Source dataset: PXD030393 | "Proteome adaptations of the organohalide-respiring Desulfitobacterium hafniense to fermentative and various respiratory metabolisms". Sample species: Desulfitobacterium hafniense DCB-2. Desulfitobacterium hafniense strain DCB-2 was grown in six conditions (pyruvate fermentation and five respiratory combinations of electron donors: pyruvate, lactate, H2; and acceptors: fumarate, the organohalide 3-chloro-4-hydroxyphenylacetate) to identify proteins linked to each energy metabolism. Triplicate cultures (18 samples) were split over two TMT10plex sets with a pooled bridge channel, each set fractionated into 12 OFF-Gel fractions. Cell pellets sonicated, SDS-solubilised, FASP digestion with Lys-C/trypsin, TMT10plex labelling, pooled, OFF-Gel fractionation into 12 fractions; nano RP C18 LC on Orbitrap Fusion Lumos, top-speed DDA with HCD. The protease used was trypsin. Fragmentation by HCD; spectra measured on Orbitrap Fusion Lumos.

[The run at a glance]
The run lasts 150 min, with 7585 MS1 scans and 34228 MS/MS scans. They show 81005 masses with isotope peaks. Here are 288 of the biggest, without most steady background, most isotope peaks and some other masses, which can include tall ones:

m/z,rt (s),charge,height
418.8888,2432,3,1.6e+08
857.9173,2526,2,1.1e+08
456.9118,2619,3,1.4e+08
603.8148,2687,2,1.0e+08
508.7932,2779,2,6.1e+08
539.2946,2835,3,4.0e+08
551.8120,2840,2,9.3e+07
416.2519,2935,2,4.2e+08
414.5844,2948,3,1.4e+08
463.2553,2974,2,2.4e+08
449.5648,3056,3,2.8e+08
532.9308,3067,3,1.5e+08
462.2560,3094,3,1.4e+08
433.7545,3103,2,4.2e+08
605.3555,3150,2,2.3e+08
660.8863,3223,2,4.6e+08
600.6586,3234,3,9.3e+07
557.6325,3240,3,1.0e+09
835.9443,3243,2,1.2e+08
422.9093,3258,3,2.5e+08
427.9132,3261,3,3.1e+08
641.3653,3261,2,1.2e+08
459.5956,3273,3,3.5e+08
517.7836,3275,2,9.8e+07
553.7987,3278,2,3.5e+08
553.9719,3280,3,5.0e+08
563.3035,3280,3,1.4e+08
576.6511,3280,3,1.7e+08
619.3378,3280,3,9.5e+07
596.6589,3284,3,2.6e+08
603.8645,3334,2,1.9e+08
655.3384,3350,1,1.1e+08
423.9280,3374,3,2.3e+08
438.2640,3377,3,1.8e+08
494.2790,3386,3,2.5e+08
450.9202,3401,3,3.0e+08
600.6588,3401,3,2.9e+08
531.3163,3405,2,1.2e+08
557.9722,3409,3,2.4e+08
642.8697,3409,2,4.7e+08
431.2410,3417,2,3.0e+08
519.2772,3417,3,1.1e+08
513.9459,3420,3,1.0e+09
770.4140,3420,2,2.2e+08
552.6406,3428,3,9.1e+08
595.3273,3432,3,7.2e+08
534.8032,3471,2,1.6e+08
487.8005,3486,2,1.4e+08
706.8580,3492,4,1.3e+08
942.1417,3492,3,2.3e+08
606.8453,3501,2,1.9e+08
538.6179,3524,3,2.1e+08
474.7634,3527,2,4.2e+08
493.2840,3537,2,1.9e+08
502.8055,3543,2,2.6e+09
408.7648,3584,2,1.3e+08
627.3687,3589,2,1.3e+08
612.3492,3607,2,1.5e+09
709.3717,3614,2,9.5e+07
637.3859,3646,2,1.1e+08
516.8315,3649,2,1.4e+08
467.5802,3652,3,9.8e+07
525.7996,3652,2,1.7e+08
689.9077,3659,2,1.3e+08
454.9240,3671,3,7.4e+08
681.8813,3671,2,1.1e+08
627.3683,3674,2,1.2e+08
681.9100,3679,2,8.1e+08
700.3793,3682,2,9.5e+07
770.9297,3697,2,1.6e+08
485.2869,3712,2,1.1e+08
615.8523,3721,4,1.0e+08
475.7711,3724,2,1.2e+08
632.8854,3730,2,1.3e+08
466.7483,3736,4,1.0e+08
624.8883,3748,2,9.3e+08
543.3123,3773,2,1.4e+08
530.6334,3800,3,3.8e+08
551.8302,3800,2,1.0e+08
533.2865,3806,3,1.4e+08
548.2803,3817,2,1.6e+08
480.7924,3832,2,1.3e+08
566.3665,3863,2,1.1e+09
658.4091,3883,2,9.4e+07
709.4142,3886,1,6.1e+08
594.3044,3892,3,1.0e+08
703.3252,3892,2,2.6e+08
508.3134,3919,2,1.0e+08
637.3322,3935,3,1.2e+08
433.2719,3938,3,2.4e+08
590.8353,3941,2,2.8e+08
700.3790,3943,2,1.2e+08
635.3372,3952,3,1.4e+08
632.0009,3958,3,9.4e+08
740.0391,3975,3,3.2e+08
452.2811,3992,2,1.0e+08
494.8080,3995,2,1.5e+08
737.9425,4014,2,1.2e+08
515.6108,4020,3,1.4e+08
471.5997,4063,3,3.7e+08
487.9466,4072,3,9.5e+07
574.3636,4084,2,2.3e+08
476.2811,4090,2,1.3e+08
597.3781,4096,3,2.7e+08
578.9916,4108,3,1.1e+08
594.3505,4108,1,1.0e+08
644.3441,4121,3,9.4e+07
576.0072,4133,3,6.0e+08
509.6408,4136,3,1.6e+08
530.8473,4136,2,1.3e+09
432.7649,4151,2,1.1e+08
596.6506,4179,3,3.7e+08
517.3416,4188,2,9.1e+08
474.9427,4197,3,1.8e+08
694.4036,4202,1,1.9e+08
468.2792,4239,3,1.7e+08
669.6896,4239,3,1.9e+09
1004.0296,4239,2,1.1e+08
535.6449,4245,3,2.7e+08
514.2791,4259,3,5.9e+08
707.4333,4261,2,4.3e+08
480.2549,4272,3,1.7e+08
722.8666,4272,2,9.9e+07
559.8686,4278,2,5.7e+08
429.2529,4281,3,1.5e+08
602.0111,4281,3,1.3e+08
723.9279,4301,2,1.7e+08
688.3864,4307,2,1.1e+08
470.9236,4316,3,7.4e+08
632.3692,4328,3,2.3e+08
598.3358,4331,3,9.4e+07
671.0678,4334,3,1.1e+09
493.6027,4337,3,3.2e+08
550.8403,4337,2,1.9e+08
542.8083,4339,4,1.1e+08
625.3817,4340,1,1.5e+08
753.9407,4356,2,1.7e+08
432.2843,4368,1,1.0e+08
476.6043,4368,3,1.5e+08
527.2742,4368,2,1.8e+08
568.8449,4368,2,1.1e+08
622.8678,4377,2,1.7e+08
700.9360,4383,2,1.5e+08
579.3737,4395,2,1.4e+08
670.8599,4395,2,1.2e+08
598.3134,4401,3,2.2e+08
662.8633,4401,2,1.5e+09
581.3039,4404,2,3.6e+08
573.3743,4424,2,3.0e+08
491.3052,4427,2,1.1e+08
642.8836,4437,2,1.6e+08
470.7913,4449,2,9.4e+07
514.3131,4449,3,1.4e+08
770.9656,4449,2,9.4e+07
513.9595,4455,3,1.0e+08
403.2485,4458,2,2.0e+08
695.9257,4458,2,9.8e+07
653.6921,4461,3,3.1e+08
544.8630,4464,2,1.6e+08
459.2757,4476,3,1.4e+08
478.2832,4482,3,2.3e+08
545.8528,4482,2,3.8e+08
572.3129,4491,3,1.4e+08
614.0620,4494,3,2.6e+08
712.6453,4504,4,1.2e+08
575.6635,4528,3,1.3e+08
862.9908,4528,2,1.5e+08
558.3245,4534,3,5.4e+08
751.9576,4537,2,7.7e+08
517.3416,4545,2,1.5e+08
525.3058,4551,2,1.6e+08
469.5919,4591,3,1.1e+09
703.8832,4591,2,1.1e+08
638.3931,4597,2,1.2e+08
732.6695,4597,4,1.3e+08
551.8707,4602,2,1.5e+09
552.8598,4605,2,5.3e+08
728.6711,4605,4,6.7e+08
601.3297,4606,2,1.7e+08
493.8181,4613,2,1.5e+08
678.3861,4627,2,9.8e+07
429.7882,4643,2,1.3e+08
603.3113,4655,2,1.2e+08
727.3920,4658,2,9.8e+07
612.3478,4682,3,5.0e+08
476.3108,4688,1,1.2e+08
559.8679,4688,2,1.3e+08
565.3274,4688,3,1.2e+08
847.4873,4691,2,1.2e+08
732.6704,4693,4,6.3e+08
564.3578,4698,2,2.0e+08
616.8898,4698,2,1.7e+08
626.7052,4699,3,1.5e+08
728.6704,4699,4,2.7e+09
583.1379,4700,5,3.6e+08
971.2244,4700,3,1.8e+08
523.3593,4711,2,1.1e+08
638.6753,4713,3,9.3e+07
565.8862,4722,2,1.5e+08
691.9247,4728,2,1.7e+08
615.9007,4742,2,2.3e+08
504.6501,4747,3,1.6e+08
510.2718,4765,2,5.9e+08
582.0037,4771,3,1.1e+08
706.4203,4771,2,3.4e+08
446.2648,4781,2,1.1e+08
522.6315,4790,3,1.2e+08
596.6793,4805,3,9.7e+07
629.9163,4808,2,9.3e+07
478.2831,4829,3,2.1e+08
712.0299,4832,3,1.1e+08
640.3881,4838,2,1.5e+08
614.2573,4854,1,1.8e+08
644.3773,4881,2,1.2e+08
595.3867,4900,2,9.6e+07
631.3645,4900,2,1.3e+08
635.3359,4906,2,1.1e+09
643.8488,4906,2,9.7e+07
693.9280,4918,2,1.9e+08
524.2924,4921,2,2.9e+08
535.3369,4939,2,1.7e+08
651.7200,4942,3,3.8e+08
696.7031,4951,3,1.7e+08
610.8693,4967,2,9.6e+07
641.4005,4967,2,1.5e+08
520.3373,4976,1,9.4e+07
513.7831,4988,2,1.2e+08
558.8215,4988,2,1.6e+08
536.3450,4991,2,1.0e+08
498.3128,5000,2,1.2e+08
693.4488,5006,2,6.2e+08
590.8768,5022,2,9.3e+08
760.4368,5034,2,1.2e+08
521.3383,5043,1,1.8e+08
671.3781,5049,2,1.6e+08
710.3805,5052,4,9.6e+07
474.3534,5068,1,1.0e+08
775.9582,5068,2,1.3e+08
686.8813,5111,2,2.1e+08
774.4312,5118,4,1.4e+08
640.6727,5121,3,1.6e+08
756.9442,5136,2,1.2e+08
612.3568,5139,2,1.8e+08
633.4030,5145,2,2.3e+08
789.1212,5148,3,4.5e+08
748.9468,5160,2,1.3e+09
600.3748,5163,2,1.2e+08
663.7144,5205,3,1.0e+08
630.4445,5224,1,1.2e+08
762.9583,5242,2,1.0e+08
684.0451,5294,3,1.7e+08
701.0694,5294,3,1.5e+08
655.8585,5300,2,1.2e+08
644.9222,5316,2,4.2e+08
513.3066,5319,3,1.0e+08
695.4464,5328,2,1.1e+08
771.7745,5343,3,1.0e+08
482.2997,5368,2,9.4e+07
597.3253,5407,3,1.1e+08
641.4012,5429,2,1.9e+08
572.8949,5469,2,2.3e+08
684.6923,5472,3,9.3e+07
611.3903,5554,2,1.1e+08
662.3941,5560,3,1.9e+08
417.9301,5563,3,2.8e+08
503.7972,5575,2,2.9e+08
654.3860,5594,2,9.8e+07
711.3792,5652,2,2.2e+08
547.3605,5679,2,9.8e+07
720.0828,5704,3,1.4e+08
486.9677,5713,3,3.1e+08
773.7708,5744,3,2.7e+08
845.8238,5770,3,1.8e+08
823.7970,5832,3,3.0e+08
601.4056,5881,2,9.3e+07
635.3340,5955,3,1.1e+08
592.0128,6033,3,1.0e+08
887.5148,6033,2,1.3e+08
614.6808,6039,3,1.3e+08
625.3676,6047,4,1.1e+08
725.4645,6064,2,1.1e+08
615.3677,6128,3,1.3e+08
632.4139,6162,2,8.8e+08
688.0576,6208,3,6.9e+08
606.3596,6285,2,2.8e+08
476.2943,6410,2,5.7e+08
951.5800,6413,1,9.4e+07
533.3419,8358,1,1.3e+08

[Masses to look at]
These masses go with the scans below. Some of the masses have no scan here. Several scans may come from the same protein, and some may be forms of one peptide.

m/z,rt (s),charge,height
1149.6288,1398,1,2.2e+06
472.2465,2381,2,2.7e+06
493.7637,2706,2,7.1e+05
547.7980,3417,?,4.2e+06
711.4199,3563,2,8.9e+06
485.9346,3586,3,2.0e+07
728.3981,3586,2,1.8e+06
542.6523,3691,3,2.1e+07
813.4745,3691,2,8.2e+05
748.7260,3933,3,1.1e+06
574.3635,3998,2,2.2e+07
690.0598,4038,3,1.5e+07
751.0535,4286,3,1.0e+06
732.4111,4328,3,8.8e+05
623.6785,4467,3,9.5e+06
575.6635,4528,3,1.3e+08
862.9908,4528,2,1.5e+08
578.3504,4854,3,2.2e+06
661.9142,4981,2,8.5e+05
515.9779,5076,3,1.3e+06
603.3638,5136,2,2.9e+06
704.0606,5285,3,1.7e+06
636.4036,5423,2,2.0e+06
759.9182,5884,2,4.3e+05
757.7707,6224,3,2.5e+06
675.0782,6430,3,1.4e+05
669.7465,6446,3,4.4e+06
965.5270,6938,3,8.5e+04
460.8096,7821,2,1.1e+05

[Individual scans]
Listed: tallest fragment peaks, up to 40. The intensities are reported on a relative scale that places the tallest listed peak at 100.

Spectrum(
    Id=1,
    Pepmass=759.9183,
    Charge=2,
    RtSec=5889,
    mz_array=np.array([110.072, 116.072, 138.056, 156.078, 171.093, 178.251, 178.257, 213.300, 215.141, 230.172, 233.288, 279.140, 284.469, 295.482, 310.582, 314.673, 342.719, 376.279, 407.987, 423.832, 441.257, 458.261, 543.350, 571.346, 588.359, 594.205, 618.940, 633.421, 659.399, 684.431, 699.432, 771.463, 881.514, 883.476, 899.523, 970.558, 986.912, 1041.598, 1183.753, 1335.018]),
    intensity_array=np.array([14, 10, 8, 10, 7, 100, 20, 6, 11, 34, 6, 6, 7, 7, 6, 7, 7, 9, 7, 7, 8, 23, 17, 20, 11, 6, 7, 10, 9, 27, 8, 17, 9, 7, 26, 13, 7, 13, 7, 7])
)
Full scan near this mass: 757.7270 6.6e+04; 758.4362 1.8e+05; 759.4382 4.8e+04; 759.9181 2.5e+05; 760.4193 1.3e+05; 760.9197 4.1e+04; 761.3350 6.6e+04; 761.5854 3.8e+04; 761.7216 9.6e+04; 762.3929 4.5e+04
Ion assignments:
m/z 279.140: y2 +M(ox)L
m/z 458.261: b2 +(tmt)-NN
m/z 571.346: b3 +I
m/z 684.431: b4 +L
m/z 771.463: b5 +S
m/z 899.523: b6 +Q
m/z 970.558: b7 +A
m/z 1041.598: b8 +A
m/z 215.141: y2-CH4SO
m/z 881.514: b6-H2O
m/z 543.350: a3
m/z 230.172: intact tag
Candidate peptides:
1. (tmt)-NNILSQAAQAM(ox)L	very strong, 99%
Source protein: Flagellin (Dhaf_4189, B8FTV4)

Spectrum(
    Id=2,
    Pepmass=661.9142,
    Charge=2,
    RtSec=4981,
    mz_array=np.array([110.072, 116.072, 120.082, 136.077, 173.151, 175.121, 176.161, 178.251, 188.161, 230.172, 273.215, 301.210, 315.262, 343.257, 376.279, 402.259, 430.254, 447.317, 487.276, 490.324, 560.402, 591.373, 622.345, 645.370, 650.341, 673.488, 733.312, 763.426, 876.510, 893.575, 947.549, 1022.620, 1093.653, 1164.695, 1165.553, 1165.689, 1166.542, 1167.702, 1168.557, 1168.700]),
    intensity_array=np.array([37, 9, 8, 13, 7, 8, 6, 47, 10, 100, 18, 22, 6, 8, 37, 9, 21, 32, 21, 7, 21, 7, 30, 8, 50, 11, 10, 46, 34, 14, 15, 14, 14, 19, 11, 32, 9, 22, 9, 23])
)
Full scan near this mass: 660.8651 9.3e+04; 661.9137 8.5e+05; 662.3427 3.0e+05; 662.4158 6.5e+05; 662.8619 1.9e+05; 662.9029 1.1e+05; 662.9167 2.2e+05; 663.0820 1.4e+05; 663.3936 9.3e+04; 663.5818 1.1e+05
Ion assignments:
m/z 376.279: y1 +K(tmt)
m/z 447.317: y2 +A
m/z 560.402: y3 +L
m/z 673.488: y4 +I
m/z 893.575: y6 +GY
m/z 1022.620: y7 +E
m/z 301.210: b1 +(tmt)-A
m/z 430.254: b2 +E
m/z 487.276: b3 +G
m/z 650.341: b4 +Y
m/z 763.426: b5 +I
m/z 876.510: b6 +L
m/z 947.549: b7 +A
m/z 273.215: a1
m/z 402.259: a2
m/z 622.345: a4
m/z 136.077: immonium Y
m/z 230.172: intact tag
Candidate peptides:
1. (tmt)-AEGYILAK(tmt)	very strong, 99%
Source protein: Efflux transporter, RND family, MFP subunit (Dhaf_4678, B8FXS4)

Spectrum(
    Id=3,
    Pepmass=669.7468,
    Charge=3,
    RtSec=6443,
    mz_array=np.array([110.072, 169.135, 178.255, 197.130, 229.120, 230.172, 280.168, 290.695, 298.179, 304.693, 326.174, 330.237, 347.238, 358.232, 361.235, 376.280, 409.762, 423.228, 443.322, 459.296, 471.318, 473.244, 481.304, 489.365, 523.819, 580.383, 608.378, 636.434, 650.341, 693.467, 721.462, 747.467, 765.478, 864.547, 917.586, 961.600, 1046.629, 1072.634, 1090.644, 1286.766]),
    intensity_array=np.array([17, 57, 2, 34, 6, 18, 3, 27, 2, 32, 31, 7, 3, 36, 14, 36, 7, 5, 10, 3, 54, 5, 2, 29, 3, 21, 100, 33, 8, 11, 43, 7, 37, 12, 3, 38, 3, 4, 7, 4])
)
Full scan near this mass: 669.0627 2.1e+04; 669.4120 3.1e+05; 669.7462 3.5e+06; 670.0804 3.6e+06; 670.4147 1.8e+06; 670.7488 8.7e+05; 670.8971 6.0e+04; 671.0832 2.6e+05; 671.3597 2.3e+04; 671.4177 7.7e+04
Ion assignments:
m/z 376.280: y1 +K(tmt)
m/z 489.365: y2 +L
m/z 636.434: y3 +F
m/z 765.478: y4 +E
m/z 864.547: y5 +V
m/z 961.600: y6 +P
m/z 481.304: y6++
m/z 1090.644: y7 +E
m/z 1286.766: y9 +PV
m/z 358.232: b1 +(tmt)-Q
m/z 471.318: b2 +I
m/z 608.378: b3 +H
m/z 304.693: b3++
m/z 721.462: b4 +I
m/z 361.235: b4++
m/z 409.762: b5++ +P
m/z 917.586: b6 +V
m/z 459.296: b6++
m/z 1046.629: b7 +E
m/z 523.819: b7++
m/z 747.467: y4-H2O
m/z 1072.634: y7-H2O
m/z 330.237: a1
m/z 443.322: a2
m/z 580.383: a3
m/z 693.467: a4
m/z 169.135: int PV-CO
m/z 197.130: int PV
m/z 229.120: int VE
m/z 326.174: int PVE
m/z 423.228: int PVEP
m/z 473.244: int PVEF
m/z 110.072: immonium H
m/z 230.172: intact tag
Candidate peptides:
1. (tmt)-QIHIPVEPVEFLK(tmt)	very strong, 99%
Source protein: Uncharacterized protein (Dhaf_0658, B8FVT7)

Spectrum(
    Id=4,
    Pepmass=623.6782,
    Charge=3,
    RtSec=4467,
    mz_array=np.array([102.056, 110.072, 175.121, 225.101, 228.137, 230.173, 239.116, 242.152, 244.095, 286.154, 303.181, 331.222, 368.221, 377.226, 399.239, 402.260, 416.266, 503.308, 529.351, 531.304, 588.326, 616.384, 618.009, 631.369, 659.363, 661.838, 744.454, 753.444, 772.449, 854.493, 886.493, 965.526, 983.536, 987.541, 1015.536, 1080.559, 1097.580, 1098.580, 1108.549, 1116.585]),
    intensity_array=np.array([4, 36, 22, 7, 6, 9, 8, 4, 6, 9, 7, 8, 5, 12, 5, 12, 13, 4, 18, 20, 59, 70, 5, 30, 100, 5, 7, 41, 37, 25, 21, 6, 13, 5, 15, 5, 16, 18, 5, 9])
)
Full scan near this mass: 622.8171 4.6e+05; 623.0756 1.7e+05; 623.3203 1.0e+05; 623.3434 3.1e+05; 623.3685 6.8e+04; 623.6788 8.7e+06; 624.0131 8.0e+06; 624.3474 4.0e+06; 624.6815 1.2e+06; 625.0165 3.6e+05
Ion assignments:
m/z 175.121: y1 +R
m/z 303.181: y2 +Q
m/z 416.266: y3 +L
m/z 529.351: y4 +I
m/z 616.384: y5 +S
m/z 753.444: y6 +H
m/z 377.226: y6++
m/z 854.493: y7 +T
m/z 983.536: y8 +E
m/z 1097.580: y9 +N
m/z 331.222: b1 +(tmt)-T
m/z 402.260: b2 +A
m/z 531.304: b3 +E
m/z 588.326: b4 +G
m/z 659.363: b5 +A
m/z 772.449: b6 +L
m/z 886.493: b7 +N
m/z 1015.536: b8 +E
m/z 1116.585: b9 +T
m/z 286.154: y2-NH3
m/z 399.239: y3-NH3
m/z 368.221: y6-H2O++
m/z 965.526: y8-H2O
m/z 1080.559: y9-NH3
m/z 1098.580: b9-H2O
m/z 661.838: b11-H2O++
m/z 503.308: a3
m/z 631.369: a5
m/z 744.454: a6
m/z 987.541: a8
m/z 618.009: parent-NH3+++
m/z 225.101: int HS
m/z 228.137: int LN
m/z 239.116: int TH
m/z 242.152: int LQ
m/z 244.095: int NE
m/z 102.056: immonium E
m/z 110.072: immonium H
m/z 230.173: intact tag
Candidate peptides:
1. (tmt)-TAEGALNETHSILQR	very strong, 99%
Source protein: Flagellin (Dhaf_4189, B8FTV4)

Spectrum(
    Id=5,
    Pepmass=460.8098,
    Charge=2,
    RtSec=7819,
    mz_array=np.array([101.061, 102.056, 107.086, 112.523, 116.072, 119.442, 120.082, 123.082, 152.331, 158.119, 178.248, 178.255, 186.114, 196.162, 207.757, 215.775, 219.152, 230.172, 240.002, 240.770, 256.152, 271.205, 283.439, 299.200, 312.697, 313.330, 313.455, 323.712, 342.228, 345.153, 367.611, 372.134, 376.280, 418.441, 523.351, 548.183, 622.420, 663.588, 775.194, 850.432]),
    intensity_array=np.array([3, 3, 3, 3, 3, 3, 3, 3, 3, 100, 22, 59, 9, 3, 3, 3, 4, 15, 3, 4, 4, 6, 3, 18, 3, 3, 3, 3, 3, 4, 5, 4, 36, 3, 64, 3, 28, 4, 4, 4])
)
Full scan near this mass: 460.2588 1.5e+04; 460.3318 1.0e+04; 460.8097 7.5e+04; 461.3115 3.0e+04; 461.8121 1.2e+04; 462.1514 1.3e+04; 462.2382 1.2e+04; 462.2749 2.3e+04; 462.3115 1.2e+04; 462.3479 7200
Ion assignments: none
Candidate peptides: unidentified

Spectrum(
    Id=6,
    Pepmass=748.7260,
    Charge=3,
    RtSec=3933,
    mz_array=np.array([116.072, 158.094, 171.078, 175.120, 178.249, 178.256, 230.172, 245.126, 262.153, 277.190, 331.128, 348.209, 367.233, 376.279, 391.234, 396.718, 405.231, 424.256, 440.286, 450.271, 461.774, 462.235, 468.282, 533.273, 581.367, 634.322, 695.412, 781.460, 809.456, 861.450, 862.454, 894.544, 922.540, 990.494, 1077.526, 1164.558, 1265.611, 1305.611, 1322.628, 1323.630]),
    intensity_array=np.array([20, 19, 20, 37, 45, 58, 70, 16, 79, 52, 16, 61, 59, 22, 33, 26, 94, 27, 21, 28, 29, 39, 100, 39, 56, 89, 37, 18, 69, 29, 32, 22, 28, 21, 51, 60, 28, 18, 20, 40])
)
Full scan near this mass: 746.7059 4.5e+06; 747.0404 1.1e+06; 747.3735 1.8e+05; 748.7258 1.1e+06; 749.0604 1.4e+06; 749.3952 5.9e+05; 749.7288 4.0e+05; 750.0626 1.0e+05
Ion assignments:
m/z 175.120: y1 +R
m/z 262.153: y2 +S
m/z 462.235: y4 +AE
m/z 533.273: y5 +A
m/z 634.322: y6 +T
m/z 861.450: y8 +NL
m/z 990.494: y9 +E
m/z 1077.526: y10 +S
m/z 1164.558: y11 +S
m/z 1265.611: y12 +T
m/z 1322.628: y13 +G
m/z 367.233: b1 +(tmt)-H
m/z 468.282: b2 +T
m/z 581.367: b3 +I
m/z 695.412: b4 +N
m/z 348.209: b4++
m/z 809.456: b5 +N
m/z 405.231: b5++
m/z 922.540: b6 +L
m/z 461.774: b6++
m/z 158.094: y1-NH3
m/z 245.126: y2-NH3
m/z 1305.611: y13-NH3
m/z 450.271: b2-H2O
m/z 396.718: b5-NH3++
m/z 440.286: a2
m/z 781.460: a5
m/z 894.544: a6
m/z 331.128: int SEN
m/z 230.172: intact tag
m/z 862.454: y8 iso1
Candidate peptides:
1. (tmt)-HTINNLGTSSENLTAAESR	very strong, 99%
Source protein: Flagellin (Dhaf_4189, B8FTV4)

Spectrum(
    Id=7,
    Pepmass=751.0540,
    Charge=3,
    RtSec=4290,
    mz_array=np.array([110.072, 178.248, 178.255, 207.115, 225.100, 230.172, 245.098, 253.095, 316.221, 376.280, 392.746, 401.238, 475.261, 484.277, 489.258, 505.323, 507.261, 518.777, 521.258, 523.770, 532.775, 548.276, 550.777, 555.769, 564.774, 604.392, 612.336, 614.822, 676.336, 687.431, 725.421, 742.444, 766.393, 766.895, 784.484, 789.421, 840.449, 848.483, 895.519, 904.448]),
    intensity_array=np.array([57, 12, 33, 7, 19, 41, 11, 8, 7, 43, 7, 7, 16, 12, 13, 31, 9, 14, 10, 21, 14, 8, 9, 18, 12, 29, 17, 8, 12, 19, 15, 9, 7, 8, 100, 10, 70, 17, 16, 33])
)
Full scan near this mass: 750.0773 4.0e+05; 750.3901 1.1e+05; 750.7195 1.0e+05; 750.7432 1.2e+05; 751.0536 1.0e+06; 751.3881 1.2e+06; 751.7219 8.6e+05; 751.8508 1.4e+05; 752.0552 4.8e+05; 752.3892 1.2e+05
Ion assignments:
m/z 376.280: y1 +K(tmt)
m/z 505.323: y2 +E
m/z 604.392: y3 +V
m/z 848.483: y5 +PM(ox)
m/z 401.238: b2 +(tmt)-NG
m/z 548.276: b3 +M(ox)
m/z 676.336: b4 +Q
m/z 789.421: b5 +L
m/z 904.448: b6 +D
m/z 521.258: b7++ +H
m/z 564.774: b8++ +S
m/z 687.431: y4-CH4SO
m/z 784.484: y5-CH4SO
m/z 484.277: b3-CH4SO
m/z 612.336: b4-CH4SO
m/z 725.421: b5-CH4SO
m/z 840.449: b6-CH4SO
m/z 555.769: b8-H2O++
m/z 316.221: a1
m/z 110.072: immonium H
m/z 230.172: intact tag
Candidate peptides:
1. (tmt)-NGM(ox)QLDHSFQPM(ox)VEK(tmt)	very strong, 99%
Source protein: VWA containing CoxE family protein (Dhaf_4081, B8FT74)

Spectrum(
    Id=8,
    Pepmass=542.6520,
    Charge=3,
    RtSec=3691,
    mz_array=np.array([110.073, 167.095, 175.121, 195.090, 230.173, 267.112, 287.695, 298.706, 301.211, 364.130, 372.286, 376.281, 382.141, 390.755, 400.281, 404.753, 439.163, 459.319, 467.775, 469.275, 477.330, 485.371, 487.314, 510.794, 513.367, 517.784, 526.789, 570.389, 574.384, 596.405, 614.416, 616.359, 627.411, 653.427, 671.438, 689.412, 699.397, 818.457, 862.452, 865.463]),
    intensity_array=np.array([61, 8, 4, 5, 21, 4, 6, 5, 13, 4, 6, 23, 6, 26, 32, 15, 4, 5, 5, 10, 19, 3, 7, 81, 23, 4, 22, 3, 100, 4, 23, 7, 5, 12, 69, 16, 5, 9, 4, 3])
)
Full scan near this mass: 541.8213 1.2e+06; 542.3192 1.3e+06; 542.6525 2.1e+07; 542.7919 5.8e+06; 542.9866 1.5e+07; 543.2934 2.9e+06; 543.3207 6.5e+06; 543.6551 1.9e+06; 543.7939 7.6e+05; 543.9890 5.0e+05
Ion assignments:
m/z 376.281: y1 +K(tmt)
m/z 477.330: y2 +T
m/z 574.384: y3 +P
m/z 287.695: y3++
m/z 689.412: y4 +D
m/z 818.457: y5 +E
m/z 301.211: b1 +(tmt)-A
m/z 400.281: b2 +V
m/z 513.367: b3 +I
m/z 614.416: b4 +T
m/z 671.438: b5 +G
m/z 404.753: b6++ +H
m/z 469.275: b7++ +E
m/z 526.789: b8++ +D
m/z 459.319: y2-H2O
m/z 596.405: b4-H2O
m/z 653.427: b5-H2O
m/z 517.784: b8-H2O++
m/z 372.286: a2
m/z 485.371: a3
m/z 167.095: int GH-CO
m/z 195.090: int GH
m/z 267.112: int HE
m/z 364.130: int HED-H2O
m/z 382.141: int HED
m/z 439.163: int GHED
m/z 110.073: immonium H
m/z 230.173: intact tag
Candidate peptides:
1. (tmt)-AVITGHEDPTK(tmt)	very strong, 99%
Source protein: uroporphyrinogen-III C-methyltransferase (Dhaf_3353, B8G2M1)

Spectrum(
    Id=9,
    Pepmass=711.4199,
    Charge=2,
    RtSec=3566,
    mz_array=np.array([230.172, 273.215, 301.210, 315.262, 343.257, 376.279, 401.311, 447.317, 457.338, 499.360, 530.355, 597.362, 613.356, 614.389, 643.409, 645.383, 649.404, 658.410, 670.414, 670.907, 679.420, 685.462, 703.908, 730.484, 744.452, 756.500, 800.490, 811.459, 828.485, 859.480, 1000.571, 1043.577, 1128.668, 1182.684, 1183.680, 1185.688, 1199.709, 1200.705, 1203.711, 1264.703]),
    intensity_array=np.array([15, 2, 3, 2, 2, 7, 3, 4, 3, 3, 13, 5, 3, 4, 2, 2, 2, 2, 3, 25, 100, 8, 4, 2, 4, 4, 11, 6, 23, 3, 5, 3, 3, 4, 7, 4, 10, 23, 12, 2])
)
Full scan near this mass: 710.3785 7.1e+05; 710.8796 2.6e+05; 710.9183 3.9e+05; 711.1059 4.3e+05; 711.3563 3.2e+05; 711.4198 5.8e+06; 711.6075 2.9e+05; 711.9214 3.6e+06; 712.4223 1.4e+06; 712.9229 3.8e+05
Ion assignments:
m/z 376.279: y1 +K(tmt)
m/z 447.317: y2 +A
m/z 343.257: b1 +(tmt)-I
m/z 499.360: b2 +R
m/z 614.389: b3 +D
m/z 828.485: b5 +VD
m/z 530.355: y3-CH4SO
m/z 645.383: y4-CH4SO
m/z 744.452: y5-CH4SO
m/z 859.480: y6-CH4SO
m/z 597.362: b3-NH3
m/z 811.459: b5-NH3
m/z 315.262: a1
m/z 800.490: a5
m/z 679.420: parent-CH4SO++
m/z 230.172: intact tag
Candidate peptides:
1. (tmt)-IRDVDM(ox)AK(tmt)	very strong, 99%
Source protein: Flagellin (Dhaf_4189, B8FTV4)

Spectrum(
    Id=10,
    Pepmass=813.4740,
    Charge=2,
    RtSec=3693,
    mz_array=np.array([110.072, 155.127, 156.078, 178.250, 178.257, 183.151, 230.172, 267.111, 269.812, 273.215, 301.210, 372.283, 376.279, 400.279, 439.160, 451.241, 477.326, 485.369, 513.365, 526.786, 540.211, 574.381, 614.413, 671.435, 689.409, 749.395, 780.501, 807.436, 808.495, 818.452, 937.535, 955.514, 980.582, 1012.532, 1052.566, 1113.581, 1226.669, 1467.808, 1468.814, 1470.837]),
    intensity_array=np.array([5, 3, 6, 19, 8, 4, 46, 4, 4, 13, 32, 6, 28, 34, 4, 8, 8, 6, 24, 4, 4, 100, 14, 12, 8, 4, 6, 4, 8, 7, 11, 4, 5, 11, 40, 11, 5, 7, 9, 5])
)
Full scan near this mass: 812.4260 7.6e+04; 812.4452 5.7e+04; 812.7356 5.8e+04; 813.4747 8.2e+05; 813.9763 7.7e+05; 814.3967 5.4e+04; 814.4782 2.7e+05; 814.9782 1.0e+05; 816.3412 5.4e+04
Same neutral mass as scan 8, in a different charge state and at about the same time. The peaks in common include that scan's b4, b5, b8++, y1, y2, y3, y4 and y5.
Ion assignments:
m/z 376.279: y1 +K(tmt)
m/z 477.326: y2 +T
m/z 574.381: y3 +P
m/z 689.409: y4 +D
m/z 818.452: y5 +E
m/z 955.514: y6 +H
m/z 1012.532: y7 +G
m/z 1113.581: y8 +T
m/z 1226.669: y9 +I
m/z 301.210: b1 +(tmt)-A
m/z 400.279: b2 +V
m/z 513.365: b3 +I
m/z 614.413: b4 +T
m/z 671.435: b5 +G
m/z 808.495: b6 +H
m/z 937.535: b7 +E
m/z 1052.566: b8 +D
m/z 526.786: b8++
m/z 273.215: a1
m/z 372.283: a2
m/z 485.369: a3
m/z 780.501: a6
m/z 267.111: int HE
m/z 439.160: int GHED
m/z 110.072: immonium H
m/z 230.172: intact tag
Candidate peptides:
1. (tmt)-AVITGHEDPTK(tmt)	very strong, 99%
Source protein: uroporphyrinogen-III C-methyltransferase (Dhaf_3353, B8G2M1)

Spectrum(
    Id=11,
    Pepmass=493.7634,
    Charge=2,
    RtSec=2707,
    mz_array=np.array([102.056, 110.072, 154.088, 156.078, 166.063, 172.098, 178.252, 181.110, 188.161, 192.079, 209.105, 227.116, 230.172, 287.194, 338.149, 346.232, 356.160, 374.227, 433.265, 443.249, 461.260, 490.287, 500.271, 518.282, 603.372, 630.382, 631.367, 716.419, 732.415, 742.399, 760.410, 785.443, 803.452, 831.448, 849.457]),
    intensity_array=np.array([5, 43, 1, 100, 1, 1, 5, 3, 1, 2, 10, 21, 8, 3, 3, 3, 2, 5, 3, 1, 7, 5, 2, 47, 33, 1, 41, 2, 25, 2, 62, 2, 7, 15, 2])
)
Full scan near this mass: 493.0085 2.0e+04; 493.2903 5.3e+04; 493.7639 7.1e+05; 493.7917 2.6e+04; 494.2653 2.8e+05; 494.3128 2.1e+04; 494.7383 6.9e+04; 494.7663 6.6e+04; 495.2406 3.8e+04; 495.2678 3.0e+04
Ion assignments:
m/z 156.078: y1 +H
m/z 227.116: y2 +A
m/z 356.160: y3 +E
m/z 287.194: b1 +(tmt)-G
m/z 374.227: b2 +S
m/z 461.260: b3 +S
m/z 518.282: b4 +G
m/z 631.367: b5 +L
m/z 760.410: b6 +E
m/z 831.448: b7 +A
m/z 209.105: y2-H2O
m/z 338.149: y3-H2O
m/z 443.249: b3-H2O
m/z 500.271: b4-H2O
m/z 742.399: b6-H2O
m/z 346.232: a2
m/z 433.265: a3
m/z 490.287: a4
m/z 603.372: a5
m/z 732.415: a6
m/z 803.452: a7
m/z 102.056: immonium E
m/z 110.072: immonium H
m/z 230.172: intact tag
Candidate peptides:
1. (tmt)-GSSGLEAH	very strong, 99%
Source protein: Peptidoglycan glycosyltransferase (Dhaf_3845, B8FS73)

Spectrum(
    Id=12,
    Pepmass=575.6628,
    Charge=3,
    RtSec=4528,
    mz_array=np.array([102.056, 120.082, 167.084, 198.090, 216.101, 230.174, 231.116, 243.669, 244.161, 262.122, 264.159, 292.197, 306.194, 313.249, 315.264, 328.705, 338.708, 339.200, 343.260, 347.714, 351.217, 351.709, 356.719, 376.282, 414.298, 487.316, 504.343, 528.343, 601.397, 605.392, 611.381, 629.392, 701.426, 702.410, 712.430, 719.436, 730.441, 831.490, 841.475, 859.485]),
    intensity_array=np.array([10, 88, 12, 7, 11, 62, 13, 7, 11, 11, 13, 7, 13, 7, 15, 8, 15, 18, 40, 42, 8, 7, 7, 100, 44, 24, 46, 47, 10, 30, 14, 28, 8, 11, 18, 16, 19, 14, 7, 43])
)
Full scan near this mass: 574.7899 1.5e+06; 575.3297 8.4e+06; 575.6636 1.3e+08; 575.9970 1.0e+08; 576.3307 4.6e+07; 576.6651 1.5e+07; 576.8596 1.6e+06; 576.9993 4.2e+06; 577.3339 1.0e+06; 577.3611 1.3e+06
Ion assignments:
m/z 376.282: y1 +K(tmt)
m/z 504.343: y2 +Q
m/z 605.392: y3 +T
m/z 719.436: y4 +N
m/z 343.260: b1 +(tmt)-I
m/z 414.298: b2 +A
m/z 528.343: b3 +N
m/z 629.392: b4 +T
m/z 730.441: b5 +T
m/z 859.485: b6 +E
m/z 487.316: y2-NH3
m/z 244.161: y2-NH3++
m/z 701.426: y4-H2O
m/z 702.410: y4-NH3
m/z 351.217: y4-H2O++
m/z 351.709: y4-NH3++
m/z 611.381: b4-H2O
m/z 712.430: b5-H2O
m/z 841.475: b6-H2O
m/z 315.264: a1
m/z 601.397: a4
m/z 831.490: a6
m/z 198.090: int NT-H2O
m/z 216.101: int NT
m/z 262.122: int FN
m/z 102.056: immonium E
m/z 120.082: immonium F
m/z 230.174: intact tag
Candidate peptides:
1. (tmt)-IANTTEFNTQK(tmt)	very strong, 99%
Source protein: Flagellin (Dhaf_4189, B8FTV4)

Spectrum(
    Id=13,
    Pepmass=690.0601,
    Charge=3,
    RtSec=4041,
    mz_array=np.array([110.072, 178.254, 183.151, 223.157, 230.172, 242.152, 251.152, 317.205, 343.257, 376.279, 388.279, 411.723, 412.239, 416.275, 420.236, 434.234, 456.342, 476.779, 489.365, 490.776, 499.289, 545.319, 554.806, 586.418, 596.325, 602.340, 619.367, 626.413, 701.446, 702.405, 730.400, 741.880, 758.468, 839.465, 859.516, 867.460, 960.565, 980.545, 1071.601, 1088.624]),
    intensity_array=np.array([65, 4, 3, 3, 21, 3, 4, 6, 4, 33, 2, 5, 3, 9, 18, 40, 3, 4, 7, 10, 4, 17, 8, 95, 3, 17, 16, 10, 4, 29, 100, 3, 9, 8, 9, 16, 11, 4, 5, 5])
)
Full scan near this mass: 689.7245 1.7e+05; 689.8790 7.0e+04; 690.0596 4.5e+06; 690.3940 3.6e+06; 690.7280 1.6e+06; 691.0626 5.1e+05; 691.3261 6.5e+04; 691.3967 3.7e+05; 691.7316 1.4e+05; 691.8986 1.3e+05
Ion assignments:
m/z 376.279: y1 +K(tmt)
m/z 489.365: y2 +I
m/z 586.418: y3 +P
m/z 701.446: y4 +D
m/z 758.468: y5 +G
m/z 859.516: y6 +T
m/z 960.565: y7 +T
m/z 1088.624: y8 +Q
m/z 317.205: b1 +(tmt)-S
m/z 416.275: b2 +V
m/z 545.319: b3 +E
m/z 602.340: b4 +G
m/z 730.400: b5 +Q
m/z 867.460: b6 +H
m/z 434.234: b6++
m/z 980.545: b7 +L
m/z 490.776: b7++
m/z 554.806: b8++ +Q
m/z 741.880: b12++
m/z 1071.601: y8-NH3
m/z 596.325: b9-H2O++
m/z 388.279: a2
m/z 702.405: a5
m/z 839.465: a6
m/z 223.157: int HL-CO
m/z 242.152: int LQ
m/z 251.152: int HL
m/z 110.072: immonium H
m/z 230.172: intact tag
Candidate peptides:
1. (tmt)-SVEGQHLQTTGDPIK(tmt)	very strong, 99%
Source protein: Efflux transporter, RND family, MFP subunit (Dhaf_4678, B8FXS4)

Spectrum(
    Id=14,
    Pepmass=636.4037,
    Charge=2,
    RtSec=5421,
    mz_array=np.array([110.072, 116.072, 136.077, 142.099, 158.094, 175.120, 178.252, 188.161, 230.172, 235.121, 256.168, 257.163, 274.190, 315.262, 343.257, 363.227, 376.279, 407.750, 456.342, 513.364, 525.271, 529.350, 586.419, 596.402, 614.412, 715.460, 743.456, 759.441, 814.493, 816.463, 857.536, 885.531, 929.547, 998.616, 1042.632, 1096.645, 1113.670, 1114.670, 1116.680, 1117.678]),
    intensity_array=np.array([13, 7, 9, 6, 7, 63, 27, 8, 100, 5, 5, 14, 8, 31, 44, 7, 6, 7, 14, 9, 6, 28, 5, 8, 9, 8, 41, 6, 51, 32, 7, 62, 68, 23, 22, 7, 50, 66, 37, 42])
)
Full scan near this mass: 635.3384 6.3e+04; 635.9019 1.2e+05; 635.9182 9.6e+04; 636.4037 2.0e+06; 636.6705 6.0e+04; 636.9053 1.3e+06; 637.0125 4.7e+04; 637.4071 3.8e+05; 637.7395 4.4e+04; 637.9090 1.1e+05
Ion assignments:
m/z 175.120: y1 +R
m/z 274.190: y2 +V
m/z 529.350: y5 +AAL
m/z 759.441: y7 +TE
m/z 816.463: y8 +G
m/z 929.547: y9 +L
m/z 343.257: b1 +(tmt)-I
m/z 456.342: b2 +L
m/z 513.364: b3 +G
m/z 614.412: b4 +T
m/z 743.456: b5 +E
m/z 814.493: b6 +A
m/z 885.531: b7 +A
m/z 998.616: b8 +L
m/z 158.094: y1-NH3
m/z 257.163: y2-NH3
m/z 596.402: b4-H2O
m/z 315.262: a1
m/z 586.419: a4
m/z 715.460: a5
m/z 857.536: a7
m/z 256.168: int AAL
m/z 230.172: intact tag
Candidate peptides:
1. (tmt)-ILGTEAALVR	very strong, 99%
Source protein: Aluminium resistance family protein (Dhaf_2723, B8FWD7)

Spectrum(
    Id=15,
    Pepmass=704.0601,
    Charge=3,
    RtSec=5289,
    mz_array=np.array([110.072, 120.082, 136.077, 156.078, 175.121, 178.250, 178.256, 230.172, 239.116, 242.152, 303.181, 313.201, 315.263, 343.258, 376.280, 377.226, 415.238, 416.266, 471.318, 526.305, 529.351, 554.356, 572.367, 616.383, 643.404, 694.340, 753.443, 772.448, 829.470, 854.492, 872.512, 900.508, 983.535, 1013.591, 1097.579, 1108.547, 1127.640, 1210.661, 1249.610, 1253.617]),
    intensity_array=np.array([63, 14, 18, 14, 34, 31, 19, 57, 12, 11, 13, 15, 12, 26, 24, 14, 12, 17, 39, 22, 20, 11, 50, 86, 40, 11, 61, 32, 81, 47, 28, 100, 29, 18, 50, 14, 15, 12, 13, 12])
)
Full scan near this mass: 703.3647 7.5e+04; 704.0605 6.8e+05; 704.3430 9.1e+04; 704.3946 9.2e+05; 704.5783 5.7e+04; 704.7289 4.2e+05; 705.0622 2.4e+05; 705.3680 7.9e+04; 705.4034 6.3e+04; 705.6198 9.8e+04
Compared with scan 4, the neutral mass is about 241.15 Da heavier. Shared peaks include that scan's y3, y4, y5, y6, y6++, y7, y8 and y9. Shifted by that mass: that scan's b1 to 572.367 (b3 here), b2 to 643.404 (b4 here), b3 to 772.448 (b5 here), b4 to 829.470 (b6 here), b5 to 900.508 (b7 here).
Ion assignments:
m/z 175.121: y1 +R
m/z 303.181: y2 +Q
m/z 416.266: y3 +L
m/z 529.351: y4 +I
m/z 616.383: y5 +S
m/z 753.443: y6 +H
m/z 377.226: y6++
m/z 854.492: y7 +T
m/z 983.535: y8 +E
m/z 1097.579: y9 +N
m/z 1210.661: y10 +L
m/z 343.258: b1 +(tmt)-I
m/z 471.318: b2 +Q
m/z 572.367: b3 +T
m/z 643.404: b4 +A
m/z 772.448: b5 +E
m/z 829.470: b6 +G
m/z 900.508: b7 +A
m/z 1013.591: b8 +L
m/z 1127.640: b9 +N
m/z 554.356: b3-H2O
m/z 315.263: a1
m/z 872.512: a7
m/z 239.116: int TH
m/z 242.152: int LQ
m/z 110.072: immonium H
m/z 230.172: intact tag
Candidate peptides:
1. (tmt)-IQTAEGALNETHSILQR	very strong, 99%
Source protein: Flagellin (Dhaf_4189, B8FTV4)

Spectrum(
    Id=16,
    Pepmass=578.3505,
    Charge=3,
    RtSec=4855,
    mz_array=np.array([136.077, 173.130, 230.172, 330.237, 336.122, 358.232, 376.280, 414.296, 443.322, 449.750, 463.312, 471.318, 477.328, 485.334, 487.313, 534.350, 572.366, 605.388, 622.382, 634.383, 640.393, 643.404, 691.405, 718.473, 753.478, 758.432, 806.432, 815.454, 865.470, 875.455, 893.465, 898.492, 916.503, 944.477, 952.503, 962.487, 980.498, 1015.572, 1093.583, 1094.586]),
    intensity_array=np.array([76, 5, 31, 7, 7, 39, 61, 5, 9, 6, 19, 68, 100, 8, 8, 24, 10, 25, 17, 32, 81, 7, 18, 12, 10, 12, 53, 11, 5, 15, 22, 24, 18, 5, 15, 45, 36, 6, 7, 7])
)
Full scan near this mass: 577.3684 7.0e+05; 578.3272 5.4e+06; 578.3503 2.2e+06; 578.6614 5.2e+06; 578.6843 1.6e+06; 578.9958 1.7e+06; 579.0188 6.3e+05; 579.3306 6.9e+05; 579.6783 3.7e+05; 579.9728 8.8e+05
Ion assignments:
m/z 376.280: y1 +K(tmt)
m/z 463.312: y2 +S
m/z 534.350: y3 +A
m/z 605.388: y4 +A
m/z 718.473: y5 +I
m/z 414.296: b2 +(tmt)-AI
m/z 485.334: b3 +A
m/z 572.366: b4 +S
m/z 643.404: b5 +A
m/z 758.432: b6 +D
m/z 815.454: b7 +G
m/z 916.503: b8 +T
m/z 1015.572: b9 +V
m/z 898.492: b8-H2O
m/z 230.172: intact tag
Candidate peptides:
1. (tmt)-AIASADGTVIAASK(tmt)	very strong, 99%
Source protein: CDP-diacylglycerol--glycerol-3-phosphate 3-phosphatidyltransferase (Dhaf_3123, B8G085)
Probable second peptide in the scan: (tmt)-QIYGDSSLYTK(tmt), 3+, precursor 578.33. Ions: b2 471.318, y2 477.328, b3 634.383, y3 640.393, b4 691.405, y4 753.478, b5 806.432, b6 893.465, b7 980.498, b8 1093.583

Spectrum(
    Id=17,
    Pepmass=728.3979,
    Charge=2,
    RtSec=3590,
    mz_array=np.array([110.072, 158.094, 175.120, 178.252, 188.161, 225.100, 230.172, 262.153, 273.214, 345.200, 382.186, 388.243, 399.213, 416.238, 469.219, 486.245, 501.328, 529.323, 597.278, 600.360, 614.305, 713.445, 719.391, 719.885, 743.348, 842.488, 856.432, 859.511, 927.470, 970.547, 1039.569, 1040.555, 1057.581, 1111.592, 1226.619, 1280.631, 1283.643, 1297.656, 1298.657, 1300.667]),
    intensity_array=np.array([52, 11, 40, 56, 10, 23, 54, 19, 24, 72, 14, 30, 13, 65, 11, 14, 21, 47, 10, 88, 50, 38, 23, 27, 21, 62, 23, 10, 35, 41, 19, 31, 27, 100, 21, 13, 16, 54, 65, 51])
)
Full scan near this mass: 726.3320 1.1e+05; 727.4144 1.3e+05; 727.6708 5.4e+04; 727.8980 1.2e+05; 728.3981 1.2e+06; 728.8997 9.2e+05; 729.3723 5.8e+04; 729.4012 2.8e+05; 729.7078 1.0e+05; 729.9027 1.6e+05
Ion assignments:
m/z 175.120: y1 +R
m/z 262.153: y2 +S
m/z 399.213: y3 +H
m/z 486.245: y4 +S
m/z 614.305: y5 +Q
m/z 743.348: y6 +E
m/z 856.432: y7 +L
m/z 927.470: y8 +A
m/z 1040.555: y9 +L
m/z 1111.592: y10 +A
m/z 345.200: b1 +(tmt)-D
m/z 416.238: b2 +A
m/z 529.323: b3 +L
m/z 600.360: b4 +A
m/z 713.445: b5 +L
m/z 842.488: b6 +E
m/z 970.547: b7 +Q
m/z 1057.581: b8 +S
m/z 158.094: y1-NH3
m/z 382.186: y3-NH3
m/z 469.219: y4-NH3
m/z 597.278: y5-NH3
m/z 1039.569: b8-H2O
m/z 388.243: a2
m/z 501.328: a3
m/z 719.391: parent-H2O++
m/z 719.885: parent-NH3++
m/z 225.100: int SH
m/z 110.072: immonium H
m/z 230.172: intact tag
Candidate peptides:
1. (tmt)-DALALEQSHSR	very strong, 99%
Source protein: Efflux transporter, RND family, MFP subunit (Dhaf_4678, B8FXS4)

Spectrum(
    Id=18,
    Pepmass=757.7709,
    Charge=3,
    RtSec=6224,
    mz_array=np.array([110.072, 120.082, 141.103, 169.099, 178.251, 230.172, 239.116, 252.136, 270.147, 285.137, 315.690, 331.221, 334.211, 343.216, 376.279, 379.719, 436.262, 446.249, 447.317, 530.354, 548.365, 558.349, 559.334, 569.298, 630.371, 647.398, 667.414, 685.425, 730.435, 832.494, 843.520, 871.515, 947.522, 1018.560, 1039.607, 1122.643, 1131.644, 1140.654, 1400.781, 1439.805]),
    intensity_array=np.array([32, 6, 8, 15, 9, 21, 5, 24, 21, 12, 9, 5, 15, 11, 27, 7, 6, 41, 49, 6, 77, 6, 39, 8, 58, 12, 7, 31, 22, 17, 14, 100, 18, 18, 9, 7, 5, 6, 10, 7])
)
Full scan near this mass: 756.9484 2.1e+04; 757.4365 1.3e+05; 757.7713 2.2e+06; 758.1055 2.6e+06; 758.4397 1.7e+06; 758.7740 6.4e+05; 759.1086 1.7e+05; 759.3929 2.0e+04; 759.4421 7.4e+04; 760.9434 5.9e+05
Ion assignments:
m/z 376.279: y1 +K(tmt)
m/z 447.317: y2 +A
m/z 548.365: y3 +T
m/z 685.425: y4 +H
m/z 343.216: y4++
m/z 832.494: y5 +F
m/z 947.522: y6 +D
m/z 1018.560: y7 +A
m/z 1131.644: y8 +L
m/z 1400.781: y11 +PAT
m/z 331.221: b1 +(tmt)-T
m/z 446.249: b2 +D
m/z 559.334: b3 +L
m/z 630.371: b4 +A
m/z 871.515: b6 +QL
m/z 1039.607: b8 +PA
m/z 1140.654: b9 +T
m/z 1439.805: b12 +LAD
m/z 530.354: y3-H2O
m/z 667.414: y4-H2O
m/z 334.211: y4-H2O++
m/z 1122.643: b9-H2O
m/z 843.520: a6
m/z 141.103: int PA-CO
m/z 169.099: int PA
m/z 239.116: int HT
m/z 252.136: int PAT-H2O
m/z 270.147: int PAT
m/z 285.137: int FH
m/z 569.298: int PATLAD
m/z 110.072: immonium H
m/z 120.082: immonium F
m/z 230.172: intact tag
Candidate peptides:
1. (tmt)-TDLAQLPATLADFHTAK(tmt)	very strong, 99%
Source protein: Extracellular solute-binding protein family 1 (Dhaf_4723, B8FYW6)

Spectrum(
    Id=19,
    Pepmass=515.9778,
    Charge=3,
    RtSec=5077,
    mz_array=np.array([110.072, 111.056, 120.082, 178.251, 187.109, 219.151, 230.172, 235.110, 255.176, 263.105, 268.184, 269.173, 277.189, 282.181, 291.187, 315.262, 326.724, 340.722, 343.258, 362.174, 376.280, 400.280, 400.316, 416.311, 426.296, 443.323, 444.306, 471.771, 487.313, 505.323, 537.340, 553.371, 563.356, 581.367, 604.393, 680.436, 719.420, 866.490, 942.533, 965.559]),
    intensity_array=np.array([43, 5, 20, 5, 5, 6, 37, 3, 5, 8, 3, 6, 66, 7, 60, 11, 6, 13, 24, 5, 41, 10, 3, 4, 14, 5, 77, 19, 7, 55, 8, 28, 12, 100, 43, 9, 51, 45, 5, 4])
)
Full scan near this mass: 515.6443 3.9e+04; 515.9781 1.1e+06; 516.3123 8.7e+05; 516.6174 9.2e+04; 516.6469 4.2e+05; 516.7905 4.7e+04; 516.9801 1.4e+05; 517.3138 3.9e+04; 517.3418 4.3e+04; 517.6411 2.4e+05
Ion assignments:
m/z 376.280: y1 +K(tmt)
m/z 505.323: y2 +E
m/z 604.393: y3 +V
m/z 719.420: y4 +D
m/z 866.490: y5 +F
m/z 965.559: y6 +V
m/z 343.258: b1 +(tmt)-I
m/z 444.306: b2 +T
m/z 581.367: b3 +H
m/z 291.187: b3++
m/z 680.436: b4 +V
m/z 340.722: b4++
m/z 942.533: b6 +FD
m/z 471.771: b6++
m/z 487.313: y2-H2O
m/z 426.296: b2-H2O
m/z 563.356: b3-H2O
m/z 282.181: b3-H2O++
m/z 315.262: a1
m/z 416.311: a2
m/z 553.371: a3
m/z 235.110: int FD-CO
m/z 263.105: int FD
m/z 362.174: int VFD
m/z 110.072: immonium H
m/z 120.082: immonium F
m/z 230.172: intact tag
Candidate peptides:
1. (tmt)-ITHVFDVEK(tmt)	very strong, 99%
Source protein: ABC transporter related (Dhaf_3642, B8FQX2)

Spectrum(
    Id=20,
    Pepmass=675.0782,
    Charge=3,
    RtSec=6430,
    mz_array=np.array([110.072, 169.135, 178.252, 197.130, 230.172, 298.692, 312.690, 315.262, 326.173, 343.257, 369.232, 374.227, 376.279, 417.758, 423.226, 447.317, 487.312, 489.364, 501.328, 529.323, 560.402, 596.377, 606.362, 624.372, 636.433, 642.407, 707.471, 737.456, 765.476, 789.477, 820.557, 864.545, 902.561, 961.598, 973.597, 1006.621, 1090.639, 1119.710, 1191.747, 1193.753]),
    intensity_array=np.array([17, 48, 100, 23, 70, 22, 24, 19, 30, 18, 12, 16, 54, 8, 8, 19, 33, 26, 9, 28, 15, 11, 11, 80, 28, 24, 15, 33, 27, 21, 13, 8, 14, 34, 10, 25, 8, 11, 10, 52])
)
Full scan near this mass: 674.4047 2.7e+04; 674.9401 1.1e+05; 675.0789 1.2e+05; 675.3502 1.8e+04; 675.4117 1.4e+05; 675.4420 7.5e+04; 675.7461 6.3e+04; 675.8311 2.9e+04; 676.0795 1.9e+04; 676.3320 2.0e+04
Ion assignments: none
Candidate peptides: no peptide assigned

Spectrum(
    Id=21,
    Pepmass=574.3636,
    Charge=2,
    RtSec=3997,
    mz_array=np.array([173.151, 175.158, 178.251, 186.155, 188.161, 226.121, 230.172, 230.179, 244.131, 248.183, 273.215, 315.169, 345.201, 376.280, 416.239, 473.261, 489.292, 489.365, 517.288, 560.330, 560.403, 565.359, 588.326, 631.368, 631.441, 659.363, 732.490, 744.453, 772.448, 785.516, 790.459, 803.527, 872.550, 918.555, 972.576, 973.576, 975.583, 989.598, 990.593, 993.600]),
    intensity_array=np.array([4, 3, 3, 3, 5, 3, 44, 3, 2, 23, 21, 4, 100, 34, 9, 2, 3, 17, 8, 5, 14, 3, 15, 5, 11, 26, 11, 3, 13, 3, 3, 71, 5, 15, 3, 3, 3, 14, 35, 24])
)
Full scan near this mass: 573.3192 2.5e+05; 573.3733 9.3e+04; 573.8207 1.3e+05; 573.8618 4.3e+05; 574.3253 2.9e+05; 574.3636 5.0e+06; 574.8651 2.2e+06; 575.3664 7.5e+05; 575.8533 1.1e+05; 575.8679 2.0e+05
Ion assignments:
m/z 376.280: y1 +K(tmt)
m/z 489.365: y2 +I
m/z 560.403: y3 +A
m/z 631.441: y4 +A
m/z 732.490: y5 +T
m/z 803.527: y6 +A
m/z 345.201: b1 +(tmt)-N(deam)
m/z 416.239: b2 +A
m/z 517.288: b3 +T
m/z 588.326: b4 +A
m/z 659.363: b5 +A
m/z 772.448: b6 +I
m/z 785.516: y6-H2O
m/z 489.292: a3
m/z 560.330: a4
m/z 631.368: a5
m/z 744.453: a6
m/z 565.359: parent-H2O++
m/z 226.121: int ATA-H2O
m/z 244.131: int ATA
m/z 315.169: int ATAA
m/z 230.172: intact tag
Candidate peptides:
1. (tmt)-N(deam)ATAAIK(tmt)	very strong, 99%
Source protein: Flagellin (Dhaf_4189, B8FTV4)

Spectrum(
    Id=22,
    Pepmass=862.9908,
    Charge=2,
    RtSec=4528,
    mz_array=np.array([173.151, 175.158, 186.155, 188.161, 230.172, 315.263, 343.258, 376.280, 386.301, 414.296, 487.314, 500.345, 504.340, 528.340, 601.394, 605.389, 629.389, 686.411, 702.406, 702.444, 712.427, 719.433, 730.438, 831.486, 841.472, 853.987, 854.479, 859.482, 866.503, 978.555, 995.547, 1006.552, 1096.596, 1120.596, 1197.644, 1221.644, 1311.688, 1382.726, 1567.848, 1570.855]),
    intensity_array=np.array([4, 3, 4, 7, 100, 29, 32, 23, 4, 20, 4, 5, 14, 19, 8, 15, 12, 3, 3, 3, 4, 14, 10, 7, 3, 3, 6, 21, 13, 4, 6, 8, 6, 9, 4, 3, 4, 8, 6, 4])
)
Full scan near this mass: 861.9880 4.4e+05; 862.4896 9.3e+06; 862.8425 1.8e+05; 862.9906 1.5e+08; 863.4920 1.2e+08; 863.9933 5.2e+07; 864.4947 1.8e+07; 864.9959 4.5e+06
Same neutral mass as scan 12, at another charge and at about the same time. The peaks in common include scan 12's b3, b4, b5, b6, y1, y2, y3 and y4.
Ion assignments:
m/z 376.280: y1 +K(tmt)
m/z 504.340: y2 +Q
m/z 605.389: y3 +T
m/z 719.433: y4 +N
m/z 866.503: y5 +F
m/z 995.547: y6 +E
m/z 1096.596: y7 +T
m/z 1197.644: y8 +T
m/z 1311.688: y9 +N
m/z 1382.726: y10 +A
m/z 343.258: b1 +(tmt)-I
m/z 414.296: b2 +A
m/z 528.340: b3 +N
m/z 629.389: b4 +T
m/z 730.438: b5 +T
m/z 859.482: b6 +E
m/z 1006.552: b7 +F
m/z 1120.596: b8 +N
m/z 1221.644: b9 +T
m/z 487.314: y2-NH3
m/z 702.406: y4-NH3
m/z 712.427: b5-H2O
m/z 841.472: b6-H2O
m/z 315.263: a1
m/z 386.301: a2
m/z 500.345: a3
m/z 601.394: a4
m/z 702.444: a5
m/z 831.486: a6
m/z 978.555: a7
m/z 853.987: parent-H2O++
m/z 854.479: parent-NH3++
m/z 230.172: intact tag
Candidate peptides:
1. (tmt)-IANTTEFNTQK(tmt)	very strong, 99%
Source protein: Flagellin (Dhaf_4189, B8FTV4)

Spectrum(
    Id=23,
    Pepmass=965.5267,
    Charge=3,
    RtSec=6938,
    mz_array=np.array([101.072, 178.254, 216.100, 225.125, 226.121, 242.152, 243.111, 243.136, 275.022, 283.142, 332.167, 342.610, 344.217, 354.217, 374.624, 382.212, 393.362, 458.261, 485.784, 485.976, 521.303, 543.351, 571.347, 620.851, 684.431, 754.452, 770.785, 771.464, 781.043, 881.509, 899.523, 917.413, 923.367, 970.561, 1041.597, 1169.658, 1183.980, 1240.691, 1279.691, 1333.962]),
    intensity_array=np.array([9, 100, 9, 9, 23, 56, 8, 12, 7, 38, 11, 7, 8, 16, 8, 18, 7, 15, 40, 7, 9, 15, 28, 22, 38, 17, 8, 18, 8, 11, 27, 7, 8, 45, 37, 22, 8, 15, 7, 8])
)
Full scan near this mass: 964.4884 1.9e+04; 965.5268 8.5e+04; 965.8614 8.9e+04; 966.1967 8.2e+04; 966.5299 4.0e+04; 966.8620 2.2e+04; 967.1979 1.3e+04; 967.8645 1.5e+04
Against scan 1, this peptide measures about 1375.74 Da heavier. Shared peaks include scan 1's b2, b3, b4, b5, b6, b7 and b8.
Ion assignments:
m/z 754.452: y7
m/z 344.217: b1 +(tmt)-N
m/z 458.261: b2 +N
m/z 571.347: b3 +I
m/z 684.431: b4 +L
m/z 771.464: b5 +S
m/z 899.523: b6 +Q
m/z 970.561: b7 +A
m/z 1041.597: b8 +A
m/z 1169.658: b9 +Q
m/z 1240.691: b10 +A
m/z 242.152: y2-H2O
m/z 243.136: y2-NH3
m/z 881.509: b6-H2O
m/z 543.351: a3
m/z 216.100: int SQ
m/z 226.121: int QP
m/z 243.111: int NQ
m/z 283.142: int PQG
m/z 332.167: int AM(ox)L
m/z 382.212: int PQGV
m/z 101.072: immonium Q
Candidate peptides:
1. (tmt)-NNILSQAAQAM(ox)LAQANQQPQGVLQL	strong, 90%
Source protein: Flagellin (Dhaf_4189, B8FTV4)

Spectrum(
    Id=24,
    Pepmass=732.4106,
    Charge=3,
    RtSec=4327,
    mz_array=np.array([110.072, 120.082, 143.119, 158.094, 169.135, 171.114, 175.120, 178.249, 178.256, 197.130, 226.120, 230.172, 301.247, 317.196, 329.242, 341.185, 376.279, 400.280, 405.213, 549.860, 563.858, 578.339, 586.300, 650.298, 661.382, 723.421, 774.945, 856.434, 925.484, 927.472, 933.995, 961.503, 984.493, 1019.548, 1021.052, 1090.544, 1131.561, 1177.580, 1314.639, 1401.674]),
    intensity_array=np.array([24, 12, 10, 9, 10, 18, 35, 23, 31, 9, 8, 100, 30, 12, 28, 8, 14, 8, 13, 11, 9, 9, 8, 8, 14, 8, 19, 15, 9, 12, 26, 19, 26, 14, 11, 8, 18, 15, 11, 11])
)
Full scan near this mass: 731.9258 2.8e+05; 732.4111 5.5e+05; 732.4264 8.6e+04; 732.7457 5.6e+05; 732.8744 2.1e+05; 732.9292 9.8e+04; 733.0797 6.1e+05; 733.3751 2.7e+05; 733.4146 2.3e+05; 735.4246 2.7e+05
Ion assignments:
m/z 175.120: y1 +R
m/z 405.213: y3 +TE
m/z 961.503: y8
m/z 1090.544: y9 +E
m/z 1177.580: y10 +S
m/z 1314.639: y11 +H
m/z 1401.674: y12 +S
m/z 933.995: y16++
m/z 329.242: b1 +(tmt)-V
m/z 661.382: b10++
m/z 774.945: b12++ +IN
m/z 158.094: y1-NH3
m/z 925.484: y16-NH3++
m/z 301.247: a1
m/z 110.072: immonium H
m/z 230.172: intact tag
Candidate peptides:
1. (tmt)-VPVLRSHSESINIETER	very strong, 99%
Source protein: Aspartate-semialdehyde dehydrogenase (asd, B8FQZ0)

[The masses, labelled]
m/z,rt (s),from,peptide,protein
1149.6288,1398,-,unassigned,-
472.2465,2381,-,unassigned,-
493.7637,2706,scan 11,(tmt)-GSSGLEAH,Peptidoglycan glycosyltransferase (B8FS73)
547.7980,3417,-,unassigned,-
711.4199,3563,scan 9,(tmt)-IRDVDM(ox)AK(tmt),Flagellin (B8FTV4)
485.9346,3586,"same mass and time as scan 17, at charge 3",(tmt)-DALALEQSHSR,"Efflux transporter, RND family, MFP subunit (B8FXS4)"
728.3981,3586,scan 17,(tmt)-DALALEQSHSR,"Efflux transporter, RND family, MFP subunit (B8FXS4)"
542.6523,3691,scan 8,(tmt)-AVITGHEDPTK(tmt),uroporphyrinogen-III C-methyltransferase (B8G2M1)
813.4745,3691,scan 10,(tmt)-AVITGHEDPTK(tmt),uroporphyrinogen-III C-methyltransferase (B8G2M1)
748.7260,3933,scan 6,(tmt)-HTINNLGTSSENLTAAESR,Flagellin (B8FTV4)
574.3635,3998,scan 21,(tmt)-N(deam)ATAAIK(tmt),Flagellin (B8FTV4)
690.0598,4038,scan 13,(tmt)-SVEGQHLQTTGDPIK(tmt),"Efflux transporter, RND family, MFP subunit (B8FXS4)"
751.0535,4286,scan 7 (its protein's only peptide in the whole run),(tmt)-NGM(ox)QLDHSFQPM(ox)VEK(tmt),VWA containing CoxE family protein (B8FT74) (rests on one peptide)
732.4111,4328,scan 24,(tmt)-VPVLRSHSESINIETER,asd
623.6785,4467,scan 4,(tmt)-TAEGALNETHSILQR,Flagellin (B8FTV4)
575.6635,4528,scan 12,(tmt)-IANTTEFNTQK(tmt),Flagellin (B8FTV4)
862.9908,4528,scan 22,(tmt)-IANTTEFNTQK(tmt),Flagellin (B8FTV4)
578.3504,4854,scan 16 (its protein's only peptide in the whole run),(tmt)-AIASADGTVIAASK(tmt),CDP-diacylglycerol--glycerol-3-phosphate 3-phosphatidyltransferase (B8G085) (rests on one peptide)
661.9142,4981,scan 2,(tmt)-AEGYILAK(tmt),"Efflux transporter, RND family, MFP subunit (B8FXS4)"
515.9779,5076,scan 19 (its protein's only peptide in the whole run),(tmt)-ITHVFDVEK(tmt),ABC transporter related (B8FQX2) (rests on one peptide)
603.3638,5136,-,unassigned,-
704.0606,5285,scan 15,(tmt)-IQTAEGALNETHSILQR,Flagellin (B8FTV4)
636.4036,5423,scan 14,(tmt)-ILGTEAALVR,Aluminium resistance family protein (B8FWD7)
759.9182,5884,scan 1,(tmt)-NNILSQAAQAM(ox)L,Flagellin (B8FTV4)
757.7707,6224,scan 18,(tmt)-TDLAQLPATLADFHTAK(tmt),Extracellular solute-binding protein family 1 (B8FYW6)
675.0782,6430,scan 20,unassigned,-
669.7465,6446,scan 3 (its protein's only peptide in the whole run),(tmt)-QIHIPVEPVEFLK(tmt),Uncharacterized protein (B8FVT7) (rests on one peptide)
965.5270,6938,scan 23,(tmt)-NNILSQAAQAM(ox)LAQANQQPQGVLQL,Flagellin (B8FTV4)
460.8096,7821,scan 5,unassigned,-

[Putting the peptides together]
- Scans 1, 4, 6, 9, 12, 15, 21, 22 and 23: 8 peptides of Flagellin (Dhaf_4189, B8FTV4). These scans cover residues 73-89, 124-134, 294-300, 325-351 and 359-383 of its 385 residues.
- Scans 2, 13 and 17: 3 peptides of Efflux transporter, RND family, MFP subunit (Dhaf_4678, B8FXS4). These scans cover residues 135-149, 165-175 and 286-293 of its 442 residues.